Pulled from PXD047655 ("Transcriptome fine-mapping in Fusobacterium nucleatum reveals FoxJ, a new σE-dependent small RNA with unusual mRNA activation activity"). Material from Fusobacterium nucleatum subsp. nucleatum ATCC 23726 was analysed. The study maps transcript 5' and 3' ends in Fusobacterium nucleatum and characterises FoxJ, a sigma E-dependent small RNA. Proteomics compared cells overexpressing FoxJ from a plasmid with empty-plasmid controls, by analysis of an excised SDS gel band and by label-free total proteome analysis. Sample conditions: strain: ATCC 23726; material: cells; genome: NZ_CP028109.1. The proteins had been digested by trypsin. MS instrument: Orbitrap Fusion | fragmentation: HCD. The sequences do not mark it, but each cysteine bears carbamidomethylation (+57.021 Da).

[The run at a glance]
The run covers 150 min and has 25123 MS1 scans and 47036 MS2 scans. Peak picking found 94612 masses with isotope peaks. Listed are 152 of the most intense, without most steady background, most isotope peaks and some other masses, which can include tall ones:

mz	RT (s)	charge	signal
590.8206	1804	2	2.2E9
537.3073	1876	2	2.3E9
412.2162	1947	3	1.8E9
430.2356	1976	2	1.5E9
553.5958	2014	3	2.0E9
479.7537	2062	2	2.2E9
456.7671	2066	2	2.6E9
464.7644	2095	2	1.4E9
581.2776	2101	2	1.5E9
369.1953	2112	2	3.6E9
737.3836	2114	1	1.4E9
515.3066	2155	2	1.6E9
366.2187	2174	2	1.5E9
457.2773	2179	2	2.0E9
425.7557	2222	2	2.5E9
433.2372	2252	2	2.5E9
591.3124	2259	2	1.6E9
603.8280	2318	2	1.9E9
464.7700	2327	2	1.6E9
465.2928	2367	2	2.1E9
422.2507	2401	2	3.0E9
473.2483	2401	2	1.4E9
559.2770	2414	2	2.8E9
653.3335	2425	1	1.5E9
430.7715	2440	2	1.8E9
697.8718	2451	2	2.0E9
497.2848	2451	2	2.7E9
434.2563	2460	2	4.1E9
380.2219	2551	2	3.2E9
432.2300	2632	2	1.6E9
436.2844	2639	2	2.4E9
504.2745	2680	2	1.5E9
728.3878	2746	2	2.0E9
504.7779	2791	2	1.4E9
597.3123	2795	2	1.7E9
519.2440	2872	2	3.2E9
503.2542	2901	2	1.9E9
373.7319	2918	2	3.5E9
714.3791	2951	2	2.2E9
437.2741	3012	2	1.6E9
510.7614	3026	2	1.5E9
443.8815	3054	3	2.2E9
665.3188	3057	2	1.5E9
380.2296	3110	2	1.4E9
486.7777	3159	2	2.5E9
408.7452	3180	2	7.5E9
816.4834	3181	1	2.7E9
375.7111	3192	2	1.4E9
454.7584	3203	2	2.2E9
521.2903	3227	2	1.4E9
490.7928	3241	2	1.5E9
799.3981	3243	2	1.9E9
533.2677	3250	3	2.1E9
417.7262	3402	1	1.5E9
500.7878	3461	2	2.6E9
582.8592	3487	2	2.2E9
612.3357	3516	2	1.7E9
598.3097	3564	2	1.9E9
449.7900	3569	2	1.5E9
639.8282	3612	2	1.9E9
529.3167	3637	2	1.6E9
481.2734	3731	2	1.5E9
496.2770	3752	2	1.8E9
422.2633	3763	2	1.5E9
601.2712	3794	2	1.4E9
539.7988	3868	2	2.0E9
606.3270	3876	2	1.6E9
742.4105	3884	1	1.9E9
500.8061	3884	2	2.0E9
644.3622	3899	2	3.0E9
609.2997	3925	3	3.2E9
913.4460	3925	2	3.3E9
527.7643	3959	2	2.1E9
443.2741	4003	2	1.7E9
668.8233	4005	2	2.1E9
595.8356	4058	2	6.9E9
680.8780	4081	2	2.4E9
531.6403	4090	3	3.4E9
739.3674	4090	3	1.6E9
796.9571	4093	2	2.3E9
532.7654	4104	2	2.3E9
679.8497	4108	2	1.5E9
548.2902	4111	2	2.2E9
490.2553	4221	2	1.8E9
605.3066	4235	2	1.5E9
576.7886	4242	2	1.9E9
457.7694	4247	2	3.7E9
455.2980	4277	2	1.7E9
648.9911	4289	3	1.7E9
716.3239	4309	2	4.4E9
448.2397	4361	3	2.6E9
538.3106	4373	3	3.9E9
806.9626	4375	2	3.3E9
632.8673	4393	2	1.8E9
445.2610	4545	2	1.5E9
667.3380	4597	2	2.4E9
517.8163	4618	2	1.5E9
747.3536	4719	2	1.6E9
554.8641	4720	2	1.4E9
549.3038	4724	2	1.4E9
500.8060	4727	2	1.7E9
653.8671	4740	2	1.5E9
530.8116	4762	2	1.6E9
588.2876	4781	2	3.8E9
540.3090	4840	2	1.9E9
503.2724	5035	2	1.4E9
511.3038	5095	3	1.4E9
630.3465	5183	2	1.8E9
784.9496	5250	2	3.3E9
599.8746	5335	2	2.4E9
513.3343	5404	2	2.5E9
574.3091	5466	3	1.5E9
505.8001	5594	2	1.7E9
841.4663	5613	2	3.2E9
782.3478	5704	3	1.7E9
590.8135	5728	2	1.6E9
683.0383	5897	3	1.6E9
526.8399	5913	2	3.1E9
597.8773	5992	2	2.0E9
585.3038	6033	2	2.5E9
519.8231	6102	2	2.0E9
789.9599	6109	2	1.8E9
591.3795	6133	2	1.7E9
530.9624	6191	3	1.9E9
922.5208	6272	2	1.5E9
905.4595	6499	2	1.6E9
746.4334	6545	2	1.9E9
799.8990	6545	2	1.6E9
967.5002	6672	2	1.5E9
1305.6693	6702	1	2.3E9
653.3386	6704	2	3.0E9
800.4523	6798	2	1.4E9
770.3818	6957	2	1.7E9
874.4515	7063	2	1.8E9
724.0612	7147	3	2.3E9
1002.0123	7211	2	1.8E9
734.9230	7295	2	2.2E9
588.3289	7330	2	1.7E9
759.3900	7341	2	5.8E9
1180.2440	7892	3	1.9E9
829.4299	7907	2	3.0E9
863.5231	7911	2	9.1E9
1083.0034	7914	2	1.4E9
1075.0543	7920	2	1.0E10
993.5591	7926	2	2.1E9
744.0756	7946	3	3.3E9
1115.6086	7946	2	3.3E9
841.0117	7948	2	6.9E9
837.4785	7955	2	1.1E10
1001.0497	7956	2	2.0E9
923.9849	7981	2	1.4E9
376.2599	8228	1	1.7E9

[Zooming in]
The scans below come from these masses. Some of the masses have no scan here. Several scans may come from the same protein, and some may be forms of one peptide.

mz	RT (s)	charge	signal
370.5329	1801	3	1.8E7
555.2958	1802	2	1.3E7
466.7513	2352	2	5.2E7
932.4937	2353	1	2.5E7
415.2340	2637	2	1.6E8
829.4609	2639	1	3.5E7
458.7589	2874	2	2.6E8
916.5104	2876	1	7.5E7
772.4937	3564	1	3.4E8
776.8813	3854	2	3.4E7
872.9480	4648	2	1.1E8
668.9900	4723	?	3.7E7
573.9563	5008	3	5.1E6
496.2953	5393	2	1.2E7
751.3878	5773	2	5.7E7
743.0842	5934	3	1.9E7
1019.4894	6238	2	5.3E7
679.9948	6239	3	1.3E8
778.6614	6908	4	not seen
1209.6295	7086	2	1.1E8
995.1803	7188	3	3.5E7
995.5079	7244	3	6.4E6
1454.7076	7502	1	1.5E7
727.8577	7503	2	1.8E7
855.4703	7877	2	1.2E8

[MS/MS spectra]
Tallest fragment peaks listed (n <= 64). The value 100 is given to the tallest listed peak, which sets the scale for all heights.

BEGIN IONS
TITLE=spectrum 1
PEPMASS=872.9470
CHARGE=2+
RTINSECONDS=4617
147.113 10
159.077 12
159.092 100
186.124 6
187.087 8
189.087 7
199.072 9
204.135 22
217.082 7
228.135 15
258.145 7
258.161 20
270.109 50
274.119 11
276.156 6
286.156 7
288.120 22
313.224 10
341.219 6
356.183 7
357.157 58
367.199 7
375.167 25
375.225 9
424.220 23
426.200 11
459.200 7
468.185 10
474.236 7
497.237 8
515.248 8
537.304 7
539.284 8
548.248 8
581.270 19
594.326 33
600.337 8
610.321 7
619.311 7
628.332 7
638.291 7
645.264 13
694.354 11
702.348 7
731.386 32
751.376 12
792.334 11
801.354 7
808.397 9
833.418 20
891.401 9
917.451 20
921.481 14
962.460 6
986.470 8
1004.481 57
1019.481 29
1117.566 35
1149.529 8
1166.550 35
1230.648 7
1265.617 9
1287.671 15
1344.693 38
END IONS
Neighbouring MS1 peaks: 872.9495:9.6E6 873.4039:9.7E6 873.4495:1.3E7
Assignment: ASELGGLISGEHGIGYGK 0.99
Source protein: Putative glycolate oxidase, subunit GlcD (glcD, D5REL4)
Explained peaks: 147.113 -> y1, 159.077 -> b2, 186.124 -> y2-H2O, 189.087 -> int. SE-CO, 199.072 -> int. SE-H2O, 204.135 -> y2, 217.082 -> int. SE, 228.135 -> int. LGG, 258.145 -> int. ISG, 270.109 -> b3-H2O, 288.120 -> b3, 341.219 -> int. LGGL, 367.199 -> y3, 424.220 -> y4, 497.237 -> b6-H2O, 515.248 -> b6, 537.304 -> y5, 594.326 -> y6, 600.337 -> a7, 610.321 -> b7-H2O, 628.332 -> b7, 731.386 -> y7, 917.451 -> y9, 986.470 -> y10-H2O, 1004.481 -> y10, 1117.566 -> y11, 1230.648 -> y12, 1287.671 -> y13, 1344.693 -> y14

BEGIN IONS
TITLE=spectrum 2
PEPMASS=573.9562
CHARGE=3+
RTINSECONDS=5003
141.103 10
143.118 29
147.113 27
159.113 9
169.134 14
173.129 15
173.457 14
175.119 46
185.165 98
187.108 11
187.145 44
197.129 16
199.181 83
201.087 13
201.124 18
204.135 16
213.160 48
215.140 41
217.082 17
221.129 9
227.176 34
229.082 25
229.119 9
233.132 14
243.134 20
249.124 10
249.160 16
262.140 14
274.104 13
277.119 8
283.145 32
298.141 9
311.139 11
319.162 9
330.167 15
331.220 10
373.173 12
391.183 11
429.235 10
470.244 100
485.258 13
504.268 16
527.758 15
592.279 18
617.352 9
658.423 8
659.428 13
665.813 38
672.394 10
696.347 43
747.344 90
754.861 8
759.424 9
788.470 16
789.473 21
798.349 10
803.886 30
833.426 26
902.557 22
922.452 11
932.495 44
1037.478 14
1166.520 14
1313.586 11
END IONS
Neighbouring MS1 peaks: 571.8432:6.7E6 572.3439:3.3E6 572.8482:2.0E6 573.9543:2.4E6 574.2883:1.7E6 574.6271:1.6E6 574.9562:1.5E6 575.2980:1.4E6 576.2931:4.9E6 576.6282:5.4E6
Assignment: ILYFEDSRPNYFR 0.99
Source protein: Uncharacterized protein (HMPREF0397_0681, D5RBU6)
Explained peaks: 175.119 -> y1, 199.181 -> a2, 227.176 -> b2, 470.244 -> y7(2+), 527.758 -> y8(2+), 592.279 -> y9(2+), 665.813 -> y10(2+), 696.347 -> y5, 747.344 -> y11(2+), 803.886 -> y12(2+), 922.452 -> y7-NH3, 1037.478 -> y8-NH3, 1166.520 -> y9-NH3, 1313.586 -> y10-NH3

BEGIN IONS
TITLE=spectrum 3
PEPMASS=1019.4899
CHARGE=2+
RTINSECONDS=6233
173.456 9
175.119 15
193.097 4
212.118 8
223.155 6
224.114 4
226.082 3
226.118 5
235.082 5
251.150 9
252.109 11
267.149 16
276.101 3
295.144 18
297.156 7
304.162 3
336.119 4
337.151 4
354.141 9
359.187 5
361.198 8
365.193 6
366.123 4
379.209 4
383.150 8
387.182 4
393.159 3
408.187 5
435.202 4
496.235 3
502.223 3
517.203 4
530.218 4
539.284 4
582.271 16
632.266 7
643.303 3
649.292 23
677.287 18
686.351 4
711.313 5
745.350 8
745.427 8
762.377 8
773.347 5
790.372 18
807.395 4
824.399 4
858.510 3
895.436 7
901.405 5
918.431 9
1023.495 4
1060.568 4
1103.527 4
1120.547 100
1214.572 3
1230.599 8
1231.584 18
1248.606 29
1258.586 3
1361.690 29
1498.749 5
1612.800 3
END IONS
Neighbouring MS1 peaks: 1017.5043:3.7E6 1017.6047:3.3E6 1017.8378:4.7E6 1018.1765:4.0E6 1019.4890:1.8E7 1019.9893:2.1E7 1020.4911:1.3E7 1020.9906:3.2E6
Assignment: FFMNHLQPQALEFMER 0.99
Source protein: Putative glycolate oxidase, subunit GlcD (glcD, D5REL4)
Explained peaks: 175.119 -> y1, 223.155 -> int. HL-CO, 224.114 -> int. NH-CO, 226.118 -> int. QP, 251.150 -> int. HL, 252.109 -> int. NH, 267.149 -> a2, 295.144 -> b2, 297.156 -> int. PQA, 304.162 -> y2, 365.193 -> int. NHL, 379.209 -> int. HLQ, 383.150 -> int. MNH, 393.159 -> int. FMN, 435.202 -> y3, 496.235 -> int. MNHL, 530.218 -> int. FMNH, 539.284 -> int. PQALE, 582.271 -> y4, 649.292 -> a5, 677.287 -> b5, 686.351 -> int. PQALEF, 711.313 -> y5, 762.377 -> a6, 773.347 -> b6-NH3, 790.372 -> b6, 824.399 -> y6, 895.436 -> y7, 901.405 -> b7-NH3, 918.431 -> b7, 1023.495 -> y8, 1103.527 -> y9-NH3, 1120.547 -> y9, 1214.572 -> b10, 1230.599 -> y10-H2O, 1231.584 -> y10-NH3, 1248.606 -> y10, 1361.690 -> y11, 1498.749 -> y12, 1612.800 -> y13

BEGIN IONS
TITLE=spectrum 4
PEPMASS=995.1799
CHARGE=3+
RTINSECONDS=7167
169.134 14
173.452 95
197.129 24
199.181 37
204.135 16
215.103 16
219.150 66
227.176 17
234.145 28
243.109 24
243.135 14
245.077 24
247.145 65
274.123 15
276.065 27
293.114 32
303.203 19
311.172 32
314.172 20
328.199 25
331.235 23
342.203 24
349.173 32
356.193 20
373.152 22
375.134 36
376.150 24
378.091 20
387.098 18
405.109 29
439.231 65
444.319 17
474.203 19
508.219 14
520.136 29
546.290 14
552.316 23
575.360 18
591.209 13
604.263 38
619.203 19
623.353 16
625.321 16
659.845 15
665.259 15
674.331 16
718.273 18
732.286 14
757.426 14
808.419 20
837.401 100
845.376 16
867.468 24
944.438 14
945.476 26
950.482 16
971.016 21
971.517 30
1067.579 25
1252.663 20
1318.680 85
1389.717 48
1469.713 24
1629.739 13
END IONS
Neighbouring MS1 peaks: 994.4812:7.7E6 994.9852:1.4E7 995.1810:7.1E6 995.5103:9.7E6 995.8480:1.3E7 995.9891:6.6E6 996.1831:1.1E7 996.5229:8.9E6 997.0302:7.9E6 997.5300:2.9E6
Assignment: LLDECDVVVPVNQIAPYLHYVNEVGK 0.90
Source protein: Putative glycolate oxidase, subunit GlcD (glcD, D5REL4)
Explained peaks: 199.181 -> a2, 204.135 -> y2, 227.176 -> b2, 303.203 -> y3, 311.172 -> int. PVN, 314.172 -> int. DVV, 342.203 -> b3, 356.193 -> int. NQI, 375.134 -> int. CDV, 387.098 -> int. DEC-H2O, 405.109 -> int. DEC, 439.231 -> int. PVNQ, 474.203 -> int. CDVV, 520.136 -> int. DECD, 546.290 -> y5, 552.316 -> int. PVNQI, 623.353 -> int. PVNQIA, 659.845 -> y11(2+), 674.331 -> int. PYLHY, 808.419 -> y7, 845.376 -> b7, 944.438 -> b8, 945.476 -> y8, 971.016 -> y17(2+), 971.517 -> y17(2+) isotope, 1318.680 -> y11, 1389.717 -> y12
Likely also present: FVICGCGQSIYEMLALK [z=2] - 247.145 -> b2, 331.235 -> y3, 444.319 -> y4, 575.360 -> y5, 867.468 -> y7, 1067.579 -> y9, 1252.663 -> y11, 1469.713 -> y13, 1629.739 -> y14

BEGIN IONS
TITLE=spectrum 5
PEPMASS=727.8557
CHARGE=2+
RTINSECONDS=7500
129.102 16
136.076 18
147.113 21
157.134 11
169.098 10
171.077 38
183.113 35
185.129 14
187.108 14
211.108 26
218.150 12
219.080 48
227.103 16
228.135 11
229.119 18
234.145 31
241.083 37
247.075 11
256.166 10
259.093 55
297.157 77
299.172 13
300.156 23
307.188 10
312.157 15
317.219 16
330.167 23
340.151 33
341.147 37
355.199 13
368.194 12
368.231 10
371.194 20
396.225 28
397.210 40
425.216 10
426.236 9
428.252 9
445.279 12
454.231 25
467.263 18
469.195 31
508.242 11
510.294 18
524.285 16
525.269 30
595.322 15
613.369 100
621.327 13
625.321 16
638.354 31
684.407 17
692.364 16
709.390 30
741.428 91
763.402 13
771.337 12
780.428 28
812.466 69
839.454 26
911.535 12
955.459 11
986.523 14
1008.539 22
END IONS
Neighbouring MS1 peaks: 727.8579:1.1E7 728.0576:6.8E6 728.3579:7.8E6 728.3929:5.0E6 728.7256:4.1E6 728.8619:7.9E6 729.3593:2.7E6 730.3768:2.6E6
Assignment: [-17.0265]-QVEEFLTDIYSK 0.99
Source protein: Putative glycolate oxidase, subunit GlcD (glcD, D5REL4)
Explained peaks: 129.102 -> y1-H2O, 136.076 -> Imm-Y, 147.113 -> y1, 183.113 -> a2, 211.108 -> b2, 234.145 -> y2, 312.157 -> a3, 330.167 -> int. LTD, 340.151 -> b3, 397.210 -> y3, 469.195 -> b4, 510.294 -> y4, 625.321 -> y5, 839.454 -> y7, 986.523 -> y8

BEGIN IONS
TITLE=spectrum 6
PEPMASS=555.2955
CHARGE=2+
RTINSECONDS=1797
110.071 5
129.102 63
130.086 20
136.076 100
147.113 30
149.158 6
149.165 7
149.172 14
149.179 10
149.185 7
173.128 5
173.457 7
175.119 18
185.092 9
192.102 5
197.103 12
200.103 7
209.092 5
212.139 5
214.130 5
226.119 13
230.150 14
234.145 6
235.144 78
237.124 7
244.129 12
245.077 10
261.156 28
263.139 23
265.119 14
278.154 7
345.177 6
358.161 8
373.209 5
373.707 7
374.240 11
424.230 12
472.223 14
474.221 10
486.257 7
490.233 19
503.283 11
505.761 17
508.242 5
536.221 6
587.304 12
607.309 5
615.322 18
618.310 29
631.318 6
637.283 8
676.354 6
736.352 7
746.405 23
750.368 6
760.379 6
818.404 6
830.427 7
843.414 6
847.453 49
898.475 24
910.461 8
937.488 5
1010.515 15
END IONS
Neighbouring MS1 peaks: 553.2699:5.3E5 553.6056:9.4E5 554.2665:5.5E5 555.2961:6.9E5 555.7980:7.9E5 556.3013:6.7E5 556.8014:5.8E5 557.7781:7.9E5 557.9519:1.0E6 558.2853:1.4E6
Assignment: VYTKDEINK 0.99
Source protein: Putative glycolate oxidase, subunit GlcD (glcD, D5REL4)
Explained peaks: 129.102 -> y1-H2O, 130.086 -> y1-NH3, 136.076 -> Imm-Y, 147.113 -> y1, 212.139 -> int. TK-H2O, 230.150 -> int. TK, 235.144 -> a2, 237.124 -> int. YT-CO, 244.129 -> y2-NH3, 245.077 -> int. DE, 261.156 -> y2, 263.139 -> b2, 265.119 -> int. YT, 345.177 -> int. TKD, 358.161 -> int. DEI, 373.707 -> y6(2+), 374.240 -> y3, 424.230 -> y7(2+), 474.221 -> int. TKDE, 486.257 -> y4-NH3, 503.283 -> y4, 505.761 -> y8(2+), 508.242 -> int. YTKD, 607.309 -> b5, 618.310 -> y5, 736.352 -> b6, 746.405 -> y6, 830.427 -> y7-NH3, 847.453 -> y7, 1010.515 -> y8

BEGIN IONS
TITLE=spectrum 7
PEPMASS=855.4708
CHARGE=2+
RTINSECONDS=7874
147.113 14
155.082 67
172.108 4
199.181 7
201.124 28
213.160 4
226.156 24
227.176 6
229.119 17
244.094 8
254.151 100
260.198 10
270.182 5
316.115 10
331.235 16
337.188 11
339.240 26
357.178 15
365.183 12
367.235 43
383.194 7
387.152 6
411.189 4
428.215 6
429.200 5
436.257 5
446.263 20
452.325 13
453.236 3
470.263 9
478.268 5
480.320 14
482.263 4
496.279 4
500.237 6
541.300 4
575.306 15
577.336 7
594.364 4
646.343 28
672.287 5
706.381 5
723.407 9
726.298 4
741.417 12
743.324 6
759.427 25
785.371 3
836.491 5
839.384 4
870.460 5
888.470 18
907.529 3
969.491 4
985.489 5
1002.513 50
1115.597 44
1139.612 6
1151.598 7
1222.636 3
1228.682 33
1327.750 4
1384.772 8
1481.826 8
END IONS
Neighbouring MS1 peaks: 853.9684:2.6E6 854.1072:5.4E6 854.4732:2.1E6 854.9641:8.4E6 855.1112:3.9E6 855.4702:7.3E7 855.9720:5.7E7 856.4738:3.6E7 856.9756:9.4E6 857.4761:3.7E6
Assignment: VEPGVLLNELAEDALK 0.99
Source protein: Putative glycolate oxidase, subunit GlcD (glcD, D5REL4)
Explained peaks: 147.113 -> y1, 155.082 -> int. PG, 199.181 -> int. LL-CO, 201.124 -> a2, 213.160 -> int. VL, 227.176 -> int. LL, 229.119 -> b2, 244.094 -> int. NE, 254.151 -> int. PGV, 260.198 -> y2, 270.182 -> int. GVL, 316.115 -> int. AED, 331.235 -> y3, 357.178 -> int. LNE, 365.183 -> b4-H2O, 367.235 -> int. PGVL, 383.194 -> b4, 387.152 -> int. AEDA, 428.215 -> int. NELA, 429.200 -> int. LAED, 446.263 -> y4, 470.263 -> int. LLNE, 480.320 -> int. PGVLL, 482.263 -> b5, 575.306 -> y5, 577.336 -> b6-H2O, 594.364 -> int. PGVLLN, 646.343 -> y6, 741.417 -> y14(2+), 759.427 -> y7, 870.460 -> y8-H2O, 888.470 -> y8, 985.489 -> y9-NH3, 1002.513 -> y9, 1115.597 -> y10, 1228.682 -> y11, 1327.750 -> y12, 1384.772 -> y13, 1481.826 -> y14

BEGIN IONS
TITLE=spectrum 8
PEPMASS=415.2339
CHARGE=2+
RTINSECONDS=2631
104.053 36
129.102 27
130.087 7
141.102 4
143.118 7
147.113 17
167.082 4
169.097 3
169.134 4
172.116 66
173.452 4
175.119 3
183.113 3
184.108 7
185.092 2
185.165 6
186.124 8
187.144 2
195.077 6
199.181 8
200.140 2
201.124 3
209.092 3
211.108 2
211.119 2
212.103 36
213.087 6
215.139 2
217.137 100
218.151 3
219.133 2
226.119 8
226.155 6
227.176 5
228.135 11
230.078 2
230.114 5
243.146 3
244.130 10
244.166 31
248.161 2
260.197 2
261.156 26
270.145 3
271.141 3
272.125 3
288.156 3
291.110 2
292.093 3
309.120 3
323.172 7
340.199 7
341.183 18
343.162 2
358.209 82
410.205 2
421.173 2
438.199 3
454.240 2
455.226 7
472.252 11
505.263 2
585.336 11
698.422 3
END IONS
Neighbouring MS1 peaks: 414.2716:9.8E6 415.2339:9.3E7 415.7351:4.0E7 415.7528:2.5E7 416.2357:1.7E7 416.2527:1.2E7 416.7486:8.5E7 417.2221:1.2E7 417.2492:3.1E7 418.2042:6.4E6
Assignment: MILNPNK 0.99
Source protein: Putative glycolate oxidase, subunit GlcD (glcD, D5REL4)
Explained peaks: 104.053 -> Imm-M, 129.102 -> y1-H2O, 130.087 -> y1-NH3, 147.113 -> y1, 184.108 -> int. NP-CO, 199.181 -> int. IL-CO, 200.140 -> int. LN-CO, 212.103 -> int. NP, 217.137 -> a2, 227.176 -> int. IL, 228.135 -> int. LN, 243.146 -> y2-H2O, 244.130 -> y2-NH3, 261.156 -> y2, 340.199 -> y3-H2O, 341.183 -> y3-NH3, 454.240 -> y4-H2O, 585.336 -> y5, 698.422 -> y6

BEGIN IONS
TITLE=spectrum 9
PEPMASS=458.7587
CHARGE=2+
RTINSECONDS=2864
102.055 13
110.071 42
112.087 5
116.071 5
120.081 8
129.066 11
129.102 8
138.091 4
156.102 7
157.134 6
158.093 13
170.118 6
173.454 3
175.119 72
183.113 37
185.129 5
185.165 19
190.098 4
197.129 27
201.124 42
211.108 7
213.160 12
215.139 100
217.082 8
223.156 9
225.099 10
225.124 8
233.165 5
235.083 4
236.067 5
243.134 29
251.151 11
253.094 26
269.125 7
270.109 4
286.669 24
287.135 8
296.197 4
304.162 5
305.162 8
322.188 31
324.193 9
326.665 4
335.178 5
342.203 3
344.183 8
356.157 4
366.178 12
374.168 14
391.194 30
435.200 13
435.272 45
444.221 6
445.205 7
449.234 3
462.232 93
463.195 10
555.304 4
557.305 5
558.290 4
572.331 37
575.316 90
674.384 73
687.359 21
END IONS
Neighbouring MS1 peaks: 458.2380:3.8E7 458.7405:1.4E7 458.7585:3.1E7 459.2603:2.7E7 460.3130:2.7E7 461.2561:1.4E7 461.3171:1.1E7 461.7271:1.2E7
Assignment: EIVLASER 0.99
Source protein: Putative glycolate oxidase, subunit GlcD (glcD, D5REL4)
Explained peaks: 102.055 -> a1, 112.087 -> Imm-R-NH3, 157.134 -> int. LA-CO, 158.093 -> y1-NH3, 175.119 -> y1, 185.129 -> int. LA, 185.165 -> int. IV-CO, 213.160 -> int. IV, 215.139 -> a2, 217.082 -> int. SE, 225.124 -> b2-H2O, 243.134 -> b2, 287.135 -> y2-NH3, 304.162 -> y2, 324.193 -> b3-H2O, 342.203 -> b3, 374.168 -> y3-NH3, 391.194 -> y3, 444.221 -> y4-H2O, 445.205 -> y4-NH3, 462.232 -> y4, 557.305 -> y5-H2O, 558.290 -> y5-NH3, 575.316 -> y5, 674.384 -> y6

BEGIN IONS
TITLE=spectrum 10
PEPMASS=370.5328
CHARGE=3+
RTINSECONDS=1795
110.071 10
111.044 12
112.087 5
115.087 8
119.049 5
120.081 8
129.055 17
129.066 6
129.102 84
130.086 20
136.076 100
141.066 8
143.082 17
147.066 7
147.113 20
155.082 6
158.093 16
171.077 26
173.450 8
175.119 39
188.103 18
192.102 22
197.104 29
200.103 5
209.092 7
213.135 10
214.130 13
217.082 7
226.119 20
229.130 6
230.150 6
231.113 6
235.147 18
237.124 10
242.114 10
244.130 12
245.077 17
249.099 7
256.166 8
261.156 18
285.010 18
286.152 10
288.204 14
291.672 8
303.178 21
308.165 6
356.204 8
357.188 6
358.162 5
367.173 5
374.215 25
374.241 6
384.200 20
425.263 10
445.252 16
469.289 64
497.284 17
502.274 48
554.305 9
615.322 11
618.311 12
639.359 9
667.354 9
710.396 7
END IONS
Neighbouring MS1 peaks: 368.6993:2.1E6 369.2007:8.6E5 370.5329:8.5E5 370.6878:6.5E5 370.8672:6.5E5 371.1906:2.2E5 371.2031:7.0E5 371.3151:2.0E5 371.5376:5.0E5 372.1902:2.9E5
Same neutral mass as scan 6, at another charge and at about the same time. Shared peaks include scan 6's y1, y2, y3 and y5.
Assignment: VYTKDEINK 0.98
Source protein: Putative glycolate oxidase, subunit GlcD (glcD, D5REL4)
Explained peaks: 129.102 -> y1-H2O, 130.086 -> y1-NH3, 136.076 -> Imm-Y, 147.113 -> y1, 235.147 -> a2, 244.130 -> y2-NH3, 261.156 -> y2, 374.241 -> y3, 618.311 -> y5

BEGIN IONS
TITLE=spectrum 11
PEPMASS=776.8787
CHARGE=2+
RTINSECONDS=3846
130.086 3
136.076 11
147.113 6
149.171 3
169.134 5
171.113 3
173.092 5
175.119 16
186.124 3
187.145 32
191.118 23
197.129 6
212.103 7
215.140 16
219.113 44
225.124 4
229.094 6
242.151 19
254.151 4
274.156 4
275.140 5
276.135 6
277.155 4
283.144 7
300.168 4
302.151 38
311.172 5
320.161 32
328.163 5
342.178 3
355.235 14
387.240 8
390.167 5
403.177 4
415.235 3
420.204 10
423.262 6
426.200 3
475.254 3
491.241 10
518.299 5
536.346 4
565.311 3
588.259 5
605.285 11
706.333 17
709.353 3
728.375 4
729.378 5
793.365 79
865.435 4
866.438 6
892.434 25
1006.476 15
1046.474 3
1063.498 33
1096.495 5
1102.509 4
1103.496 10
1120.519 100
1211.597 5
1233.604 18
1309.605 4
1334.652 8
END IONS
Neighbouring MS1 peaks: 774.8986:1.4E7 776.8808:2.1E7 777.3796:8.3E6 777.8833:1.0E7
Assignment: FATLGGNVSTNAGGMR 0.99
Source protein: Putative glycolate oxidase, subunit GlcD (glcD, D5REL4)
Explained peaks: 171.113 -> int. LG, 173.092 -> int. AT, 175.119 -> y1, 187.145 -> int. TL-CO, 191.118 -> a2, 197.129 -> int. TL-H2O, 215.140 -> int. TL, 219.113 -> b2, 229.094 -> int. GGN, 302.151 -> b3-H2O, 320.161 -> b3, 328.163 -> int. GGNV, 342.178 -> int. LGGN, 403.177 -> y4-NH3, 415.235 -> b4-H2O, 420.204 -> y4, 491.241 -> y5, 588.259 -> y6-NH3, 605.285 -> y6, 706.333 -> y7, 793.365 -> y8, 892.434 -> y9, 1006.476 -> y10, 1046.474 -> y11-NH3, 1063.498 -> y11, 1102.509 -> y12-H2O, 1103.496 -> y12-NH3, 1120.519 -> y12, 1233.604 -> y13, 1334.652 -> y14

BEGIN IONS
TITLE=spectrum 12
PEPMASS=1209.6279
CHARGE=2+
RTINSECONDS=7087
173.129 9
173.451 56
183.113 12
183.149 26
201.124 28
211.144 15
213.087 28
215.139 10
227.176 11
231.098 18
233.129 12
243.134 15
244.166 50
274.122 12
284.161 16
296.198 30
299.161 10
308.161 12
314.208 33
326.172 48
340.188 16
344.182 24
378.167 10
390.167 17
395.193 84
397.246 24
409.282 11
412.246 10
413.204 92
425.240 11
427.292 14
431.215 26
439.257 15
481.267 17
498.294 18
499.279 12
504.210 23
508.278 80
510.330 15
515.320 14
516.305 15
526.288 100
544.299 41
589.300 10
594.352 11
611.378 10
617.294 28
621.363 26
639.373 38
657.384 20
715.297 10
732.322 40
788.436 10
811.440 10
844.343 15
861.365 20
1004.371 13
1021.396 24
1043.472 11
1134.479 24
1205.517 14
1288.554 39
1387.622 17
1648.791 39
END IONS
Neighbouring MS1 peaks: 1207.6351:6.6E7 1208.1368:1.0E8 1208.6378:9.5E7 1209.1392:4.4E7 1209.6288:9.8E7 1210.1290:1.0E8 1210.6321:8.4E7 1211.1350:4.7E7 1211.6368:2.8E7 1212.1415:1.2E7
Assignment: ETISLIIPYENLDECIATVPK 0.90
Source protein: Putative glycolate oxidase, subunit GlcD (glcD, D5REL4)
Explained peaks: 213.087 -> b2-H2O, 231.098 -> b2, 244.166 -> y2, 296.198 -> int. ISL-H2O, 314.208 -> int. ISL, 326.172 -> b3-H2O, 344.182 -> b3, 390.167 -> int. PYE, 413.204 -> b4-H2O, 427.292 -> int. ISLI, 431.215 -> b4, 498.294 -> y5-NH3, 504.210 -> int. PYEN, 515.320 -> y5, 516.305 -> a5, 526.288 -> b5-H2O, 544.299 -> b5, 611.378 -> y6-NH3, 617.294 -> int. PYENL, 639.373 -> b6-H2O, 657.384 -> b6, 732.322 -> int. PYENLD, 788.436 -> y7, 1648.791 -> y14

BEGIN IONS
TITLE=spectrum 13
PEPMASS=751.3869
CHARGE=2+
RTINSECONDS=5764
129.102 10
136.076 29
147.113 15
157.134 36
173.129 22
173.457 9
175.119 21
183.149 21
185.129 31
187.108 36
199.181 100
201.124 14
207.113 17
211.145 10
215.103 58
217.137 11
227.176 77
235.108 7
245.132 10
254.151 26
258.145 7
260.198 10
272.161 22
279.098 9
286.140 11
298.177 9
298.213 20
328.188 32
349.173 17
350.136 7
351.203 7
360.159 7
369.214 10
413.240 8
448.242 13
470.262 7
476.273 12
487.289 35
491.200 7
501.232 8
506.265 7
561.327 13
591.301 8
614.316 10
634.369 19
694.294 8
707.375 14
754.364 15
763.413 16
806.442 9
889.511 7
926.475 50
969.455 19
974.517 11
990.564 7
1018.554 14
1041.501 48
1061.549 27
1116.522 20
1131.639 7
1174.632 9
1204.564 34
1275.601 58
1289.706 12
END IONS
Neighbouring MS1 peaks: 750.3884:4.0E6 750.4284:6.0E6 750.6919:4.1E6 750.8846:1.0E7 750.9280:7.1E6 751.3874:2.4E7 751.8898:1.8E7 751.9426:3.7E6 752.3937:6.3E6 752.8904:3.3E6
Assignment: ILAYDYENFVVR 0.99
Source protein: Putative glycolate oxidase, subunit GlcD (glcD, D5REL4)
Explained peaks: 136.076 -> Imm-Y, 175.119 -> y1, 199.181 -> a2, 227.176 -> b2, 298.213 -> b3, 350.136 -> int. AYD, 634.369 -> y5, 763.413 -> y6, 926.475 -> y7, 1041.501 -> y8, 1204.564 -> y9, 1275.601 -> y10
Likely also present: DVLLSGGDALLVSDK [z=2] - 147.113 -> y1, 215.103 -> b2, 328.188 -> b3, 349.173 -> y3, 448.242 -> y4, 561.327 -> y5, 974.517 -> y10, 1061.549 -> y11, 1174.632 -> y12

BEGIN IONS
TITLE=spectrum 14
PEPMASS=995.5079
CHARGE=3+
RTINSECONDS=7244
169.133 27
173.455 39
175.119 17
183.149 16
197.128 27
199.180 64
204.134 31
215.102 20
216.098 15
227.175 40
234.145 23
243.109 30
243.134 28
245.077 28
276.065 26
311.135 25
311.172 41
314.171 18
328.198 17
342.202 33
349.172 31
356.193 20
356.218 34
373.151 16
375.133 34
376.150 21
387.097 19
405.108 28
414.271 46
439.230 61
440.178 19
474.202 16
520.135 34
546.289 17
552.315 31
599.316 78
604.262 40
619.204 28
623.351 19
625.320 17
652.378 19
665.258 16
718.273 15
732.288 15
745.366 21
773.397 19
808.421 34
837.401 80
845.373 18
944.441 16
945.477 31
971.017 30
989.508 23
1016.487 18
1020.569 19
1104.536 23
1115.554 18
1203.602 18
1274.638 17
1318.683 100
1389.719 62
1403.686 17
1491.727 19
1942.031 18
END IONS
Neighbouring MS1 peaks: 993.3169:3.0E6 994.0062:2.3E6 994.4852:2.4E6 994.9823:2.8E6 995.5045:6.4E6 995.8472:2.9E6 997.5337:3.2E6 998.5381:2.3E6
Assignment: LLDECDVVVPVN[+0.9840]QIAPYLHYVNEVGK 0.45 or LLDECDVVVPVNQIAPYLHYVNEVGK picked at isotope +1 0.35 or none of these 0.20
The extra dalton could be deamidation or an isotope peak.
Source protein: Putative glycolate oxidase, subunit GlcD (glcD, D5REL4), if the peptide is right
Explained peaks (first sequence): 199.180 -> a2, 204.134 -> y2, 227.175 -> b2, 314.171 -> int. DVV, 342.202 -> b3, 375.133 -> int. CDV, 387.097 -> int. DEC-H2O, 405.108 -> int. DEC, 474.202 -> int. CDVV, 520.135 -> int. DECD, 546.289 -> y5, 773.397 -> int. PYLHYV, 808.421 -> y7, 845.373 -> b7, 944.441 -> b8, 945.477 -> y8, 989.508 -> p-H2O(3+), 1318.683 -> y11, 1389.719 -> y12

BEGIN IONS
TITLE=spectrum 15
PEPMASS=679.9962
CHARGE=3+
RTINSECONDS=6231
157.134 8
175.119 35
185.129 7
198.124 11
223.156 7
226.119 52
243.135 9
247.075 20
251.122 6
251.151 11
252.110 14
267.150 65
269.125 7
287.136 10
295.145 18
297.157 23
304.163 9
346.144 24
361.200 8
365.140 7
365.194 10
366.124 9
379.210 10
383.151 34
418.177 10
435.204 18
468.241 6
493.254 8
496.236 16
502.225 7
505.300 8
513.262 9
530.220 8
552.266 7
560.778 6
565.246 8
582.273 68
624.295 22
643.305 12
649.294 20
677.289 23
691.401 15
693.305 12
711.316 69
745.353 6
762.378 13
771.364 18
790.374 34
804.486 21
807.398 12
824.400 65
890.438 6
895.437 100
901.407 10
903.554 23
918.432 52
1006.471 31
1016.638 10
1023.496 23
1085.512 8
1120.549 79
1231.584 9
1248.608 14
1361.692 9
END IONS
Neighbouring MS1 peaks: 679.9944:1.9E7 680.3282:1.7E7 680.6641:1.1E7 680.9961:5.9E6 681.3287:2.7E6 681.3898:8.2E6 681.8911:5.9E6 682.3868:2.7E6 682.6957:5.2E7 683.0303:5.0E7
The same neutral mass as scan 3, at another charge and at about the same time. Recurring here: that scan's y4, y5, y6, y7, y8, y9, y10 and y11.
Assignment: FFMNHLQPQALEFMER 0.99
Source protein: Putative glycolate oxidase, subunit GlcD (glcD, D5REL4)
Explained peaks: 157.134 -> int. AL-CO, 175.119 -> y1, 185.129 -> int. AL, 198.124 -> int. QP-CO, 223.156 -> int. HL-CO, 226.119 -> int. QP, 243.135 -> int. LE, 251.151 -> int. HL, 252.110 -> int. NH, 267.150 -> a2, 287.136 -> y2-NH3, 295.145 -> b2, 297.157 -> int. PQA, 304.163 -> y2, 365.194 -> int. NHL, 379.210 -> int. HLQ, 383.151 -> int. MNH, 418.177 -> y3-NH3, 435.204 -> y3, 493.254 -> int. NHLQ, 496.236 -> int. MNHL, 530.220 -> int. FMNH, 552.266 -> y9-NH3(2+), 560.778 -> y9(2+), 565.246 -> y4-NH3, 582.273 -> y4, 649.294 -> a5, 677.289 -> b5, 693.305 -> y5-H2O, 711.316 -> y5, 762.378 -> a6, 790.374 -> b6, 824.400 -> y6, 890.438 -> a7, 895.437 -> y7, 901.407 -> b7-NH3, 918.432 -> b7, 1006.471 -> y8-NH3, 1023.496 -> y8, 1120.549 -> y9, 1231.584 -> y10-NH3, 1248.608 -> y10, 1361.692 -> y11

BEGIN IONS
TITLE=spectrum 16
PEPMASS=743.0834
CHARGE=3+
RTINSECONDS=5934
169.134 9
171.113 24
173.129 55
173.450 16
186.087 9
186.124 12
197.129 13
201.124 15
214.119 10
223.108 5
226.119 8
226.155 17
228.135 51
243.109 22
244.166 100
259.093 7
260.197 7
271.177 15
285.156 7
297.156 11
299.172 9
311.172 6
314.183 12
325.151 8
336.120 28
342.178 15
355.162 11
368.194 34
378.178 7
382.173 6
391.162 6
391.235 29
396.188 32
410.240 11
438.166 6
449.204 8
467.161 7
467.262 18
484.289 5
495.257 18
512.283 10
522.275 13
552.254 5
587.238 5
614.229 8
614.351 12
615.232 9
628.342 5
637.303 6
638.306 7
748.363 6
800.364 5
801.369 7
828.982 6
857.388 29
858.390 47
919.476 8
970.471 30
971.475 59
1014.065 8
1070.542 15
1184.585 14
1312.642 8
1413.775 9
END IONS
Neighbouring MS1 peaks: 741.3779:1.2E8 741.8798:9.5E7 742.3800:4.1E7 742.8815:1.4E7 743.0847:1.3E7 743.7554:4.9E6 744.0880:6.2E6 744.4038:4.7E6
Assignment: TVEEINLSTRPILFPQEIK 0.60 or none of these 0.40
Source protein: Uncharacterized protein (HMPREF0397_0366, D5RAY1), if the peptide is right
Explained peaks: 173.129 -> a2, 201.124 -> b2, 260.197 -> y2, 614.351 -> y5, 970.471 -> b9-NH3, 1014.065 -> y17(2+)

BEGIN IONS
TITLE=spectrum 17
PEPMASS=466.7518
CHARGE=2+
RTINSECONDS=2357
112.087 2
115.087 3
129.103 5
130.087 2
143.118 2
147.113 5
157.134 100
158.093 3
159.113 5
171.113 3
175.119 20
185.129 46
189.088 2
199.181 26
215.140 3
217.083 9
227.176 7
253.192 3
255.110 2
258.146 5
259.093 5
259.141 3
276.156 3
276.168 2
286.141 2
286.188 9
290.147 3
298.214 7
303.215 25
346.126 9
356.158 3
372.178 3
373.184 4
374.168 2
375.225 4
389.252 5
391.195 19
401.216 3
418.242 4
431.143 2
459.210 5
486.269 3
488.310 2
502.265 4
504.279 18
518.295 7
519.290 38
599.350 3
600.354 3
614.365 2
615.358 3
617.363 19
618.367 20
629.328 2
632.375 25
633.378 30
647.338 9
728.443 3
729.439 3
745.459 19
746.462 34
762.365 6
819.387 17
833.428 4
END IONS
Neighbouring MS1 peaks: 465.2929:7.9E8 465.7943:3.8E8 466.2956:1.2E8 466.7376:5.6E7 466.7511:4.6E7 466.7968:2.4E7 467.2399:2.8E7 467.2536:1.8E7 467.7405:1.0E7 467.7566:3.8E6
Assignment: VSEELVEK 0.90
Source protein: Putative glycolate oxidase, subunit GlcD (glcD, D5REL4)
Explained peaks: 129.103 -> y1-H2O, 130.087 -> y1-NH3, 147.113 -> y1, 159.113 -> a2, 258.146 -> y2-H2O, 276.156 -> y2, 375.225 -> y3, 488.310 -> y4, 833.428 -> y7
Likely also present: LGDEEITR [z=2] - 171.113 -> b2, 175.119 -> y1, 276.168 -> y2, 286.141 -> b3, 389.252 -> y3, 518.295 -> y4, 647.338 -> y5, 762.365 -> y6, 819.387 -> y7

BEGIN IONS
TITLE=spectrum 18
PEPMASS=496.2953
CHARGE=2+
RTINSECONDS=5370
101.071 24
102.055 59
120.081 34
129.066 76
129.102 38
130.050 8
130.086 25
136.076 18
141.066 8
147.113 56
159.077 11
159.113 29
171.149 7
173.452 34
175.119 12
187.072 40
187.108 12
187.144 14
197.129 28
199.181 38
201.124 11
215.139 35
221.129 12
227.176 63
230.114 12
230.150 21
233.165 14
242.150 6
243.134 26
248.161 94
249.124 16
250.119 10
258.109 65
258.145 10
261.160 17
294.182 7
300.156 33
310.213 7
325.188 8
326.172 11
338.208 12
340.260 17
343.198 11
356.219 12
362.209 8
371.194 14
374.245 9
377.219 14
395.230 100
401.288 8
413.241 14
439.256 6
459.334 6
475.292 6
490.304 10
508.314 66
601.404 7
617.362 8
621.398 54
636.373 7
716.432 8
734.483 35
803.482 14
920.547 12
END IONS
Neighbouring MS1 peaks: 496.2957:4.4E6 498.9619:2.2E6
Assignment: AGELLLFTK 0.99
Source protein: Uncharacterized protein (HMPREF0397_0366, D5RAY1)
Explained peaks: 101.071 -> a2, 102.055 -> Imm-E, 120.081 -> Imm-F, 129.066 -> b2, 129.102 -> y1-H2O, 130.086 -> y1-NH3, 147.113 -> y1, 159.077 -> int. GE-CO, 187.072 -> int. GE, 199.181 -> int. LL-CO, 215.139 -> int. EL-CO, 221.129 -> int. FT-CO, 227.176 -> int. LL, 230.114 -> a3, 230.150 -> y2-H2O, 233.165 -> int. LF-CO, 243.134 -> int. EL, 248.161 -> y2, 249.124 -> int. FT, 258.109 -> b3, 261.160 -> int. LF, 300.156 -> int. GEL, 338.208 -> int. ELL-H2O, 340.260 -> int. LLL, 343.198 -> a4, 356.219 -> int. ELL, 362.209 -> int. LFT, 371.194 -> b4, 374.245 -> int. LLF, 377.219 -> y3-H2O, 395.230 -> y3, 413.241 -> int. GELL, 475.292 -> int. LLFT, 490.304 -> y4-H2O, 508.314 -> y4, 621.398 -> y5, 734.483 -> y6, 920.547 -> y8

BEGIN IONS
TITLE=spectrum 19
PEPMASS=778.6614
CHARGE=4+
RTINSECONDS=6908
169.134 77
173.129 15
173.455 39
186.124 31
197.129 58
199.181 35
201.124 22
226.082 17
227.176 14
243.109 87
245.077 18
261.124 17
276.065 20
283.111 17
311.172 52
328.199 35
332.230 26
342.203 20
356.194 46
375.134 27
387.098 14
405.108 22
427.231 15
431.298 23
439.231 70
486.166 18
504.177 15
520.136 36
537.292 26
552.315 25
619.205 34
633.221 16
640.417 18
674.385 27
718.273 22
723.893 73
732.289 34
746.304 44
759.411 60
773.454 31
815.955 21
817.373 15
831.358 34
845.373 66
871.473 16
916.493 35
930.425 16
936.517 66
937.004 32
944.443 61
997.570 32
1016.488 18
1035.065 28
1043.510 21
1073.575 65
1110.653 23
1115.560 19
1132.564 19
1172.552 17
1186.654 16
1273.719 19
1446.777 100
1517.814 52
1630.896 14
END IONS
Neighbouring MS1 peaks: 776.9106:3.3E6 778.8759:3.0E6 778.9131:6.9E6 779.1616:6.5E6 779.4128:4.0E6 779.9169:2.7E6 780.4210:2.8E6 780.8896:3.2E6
Against scan 4, the neutral mass is about 128.10 Da heavier. Recurring here: that scan's b2, b3, b7 and b8. Moved by the same mass: scan 4's y2 to 332.230 (y3 here), y3 to 431.298 (y4 here), y5 to 674.385 (y6 here), y7 to 936.517 (y8 here), y8 to 1073.575 (y9 here).
Assignment: LLDECDVVVPVNQIAPYLHYVNEVGKK 0.99
Source protein: Putative glycolate oxidase, subunit GlcD (glcD, D5REL4)
Explained peaks: 169.134 -> int. VP-CO, 186.124 -> int. GK, 197.129 -> int. VP, 199.181 -> a2, 227.176 -> b2, 243.109 -> int. NQ, 245.077 -> int. DE, 261.124 -> int. PY, 276.065 -> int. CD, 311.172 -> int. PVN, 332.230 -> y3, 342.203 -> b3, 356.194 -> int. NQI, 375.134 -> int. CDV, 387.098 -> int. DEC-H2O, 405.108 -> int. DEC, 427.231 -> int. NQIA, 431.298 -> y4, 439.231 -> int. PVNQ, 504.177 -> int. ECDV, 520.136 -> int. DECD, 537.292 -> y9(2+), 552.315 -> int. PVNQI, 674.385 -> y6, 723.893 -> y12(2+), 746.304 -> b6, 759.411 -> y13(2+), 773.454 -> y7, 815.955 -> y14(2+), 817.373 -> a7, 845.373 -> b7, 871.473 -> y15-NH3(2+), 936.517 -> y8, 937.004 -> y16(2+), 944.443 -> b8, 1035.065 -> y18(2+), 1043.510 -> b9, 1073.575 -> y9, 1186.654 -> y10, 1446.777 -> y12, 1517.814 -> y13, 1630.896 -> y14

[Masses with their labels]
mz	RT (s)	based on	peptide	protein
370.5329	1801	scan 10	VYTKDEINK	glcD
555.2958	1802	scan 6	VYTKDEINK	glcD
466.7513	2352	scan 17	VSEELVEK	glcD
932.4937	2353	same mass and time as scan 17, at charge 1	VSEELVEK	glcD
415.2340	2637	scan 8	MILNPNK	glcD
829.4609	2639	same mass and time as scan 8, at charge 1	MILNPNK	glcD
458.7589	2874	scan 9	EIVLASER	glcD
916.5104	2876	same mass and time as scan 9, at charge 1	EIVLASER	glcD
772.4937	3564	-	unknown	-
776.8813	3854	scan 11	FATLGGNVSTNAGGMR	glcD
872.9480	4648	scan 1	ASELGGLISGEHGIGYGK	glcD
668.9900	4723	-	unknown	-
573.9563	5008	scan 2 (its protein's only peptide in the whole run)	ILYFEDSRPNYFR	Uncharacterized protein (D5RBU6) (rests on one peptide)
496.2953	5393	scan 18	AGELLLFTK	Uncharacterized protein (D5RAY1)
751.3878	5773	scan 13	ILAYDYENFVVR	glcD
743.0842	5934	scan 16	TVEEINLSTRPILFPQEIK (uncertain)	Uncharacterized protein (D5RAY1), if the peptide is right
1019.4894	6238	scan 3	FFMNHLQPQALEFMER	glcD
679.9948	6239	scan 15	FFMNHLQPQALEFMER	glcD
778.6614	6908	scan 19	LLDECDVVVPVNQIAPYLHYVNEVGKK	glcD
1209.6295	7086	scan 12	ETISLIIPYENLDECIATVPK	glcD
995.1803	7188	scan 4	LLDECDVVVPVNQIAPYLHYVNEVGK	glcD
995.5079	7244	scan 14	LLDECDVVVPVN[+0.9840]QIAPYLHYVNEVGK (only a guess)	glcD, if the peptide is right
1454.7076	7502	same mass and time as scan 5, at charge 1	[-17.0265]-QVEEFLTDIYSK	glcD
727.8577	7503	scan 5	[-17.0265]-QVEEFLTDIYSK	glcD
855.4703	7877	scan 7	VEPGVLLNELAEDALK	glcD

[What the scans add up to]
- Scans 1, 3, 4, 5, 6, 7, 8, 9, 10, 11, 12, 13, 15, 17 and 19: 13 peptides of Putative glycolate oxidase, subunit GlcD (glcD, D5REL4). These scans cover residues 9-16, 25-33, 104-131, 144-159, 225-269, 349-375, 408-437 and 464-470 of its 475 residues. Scan 14 may belong here too.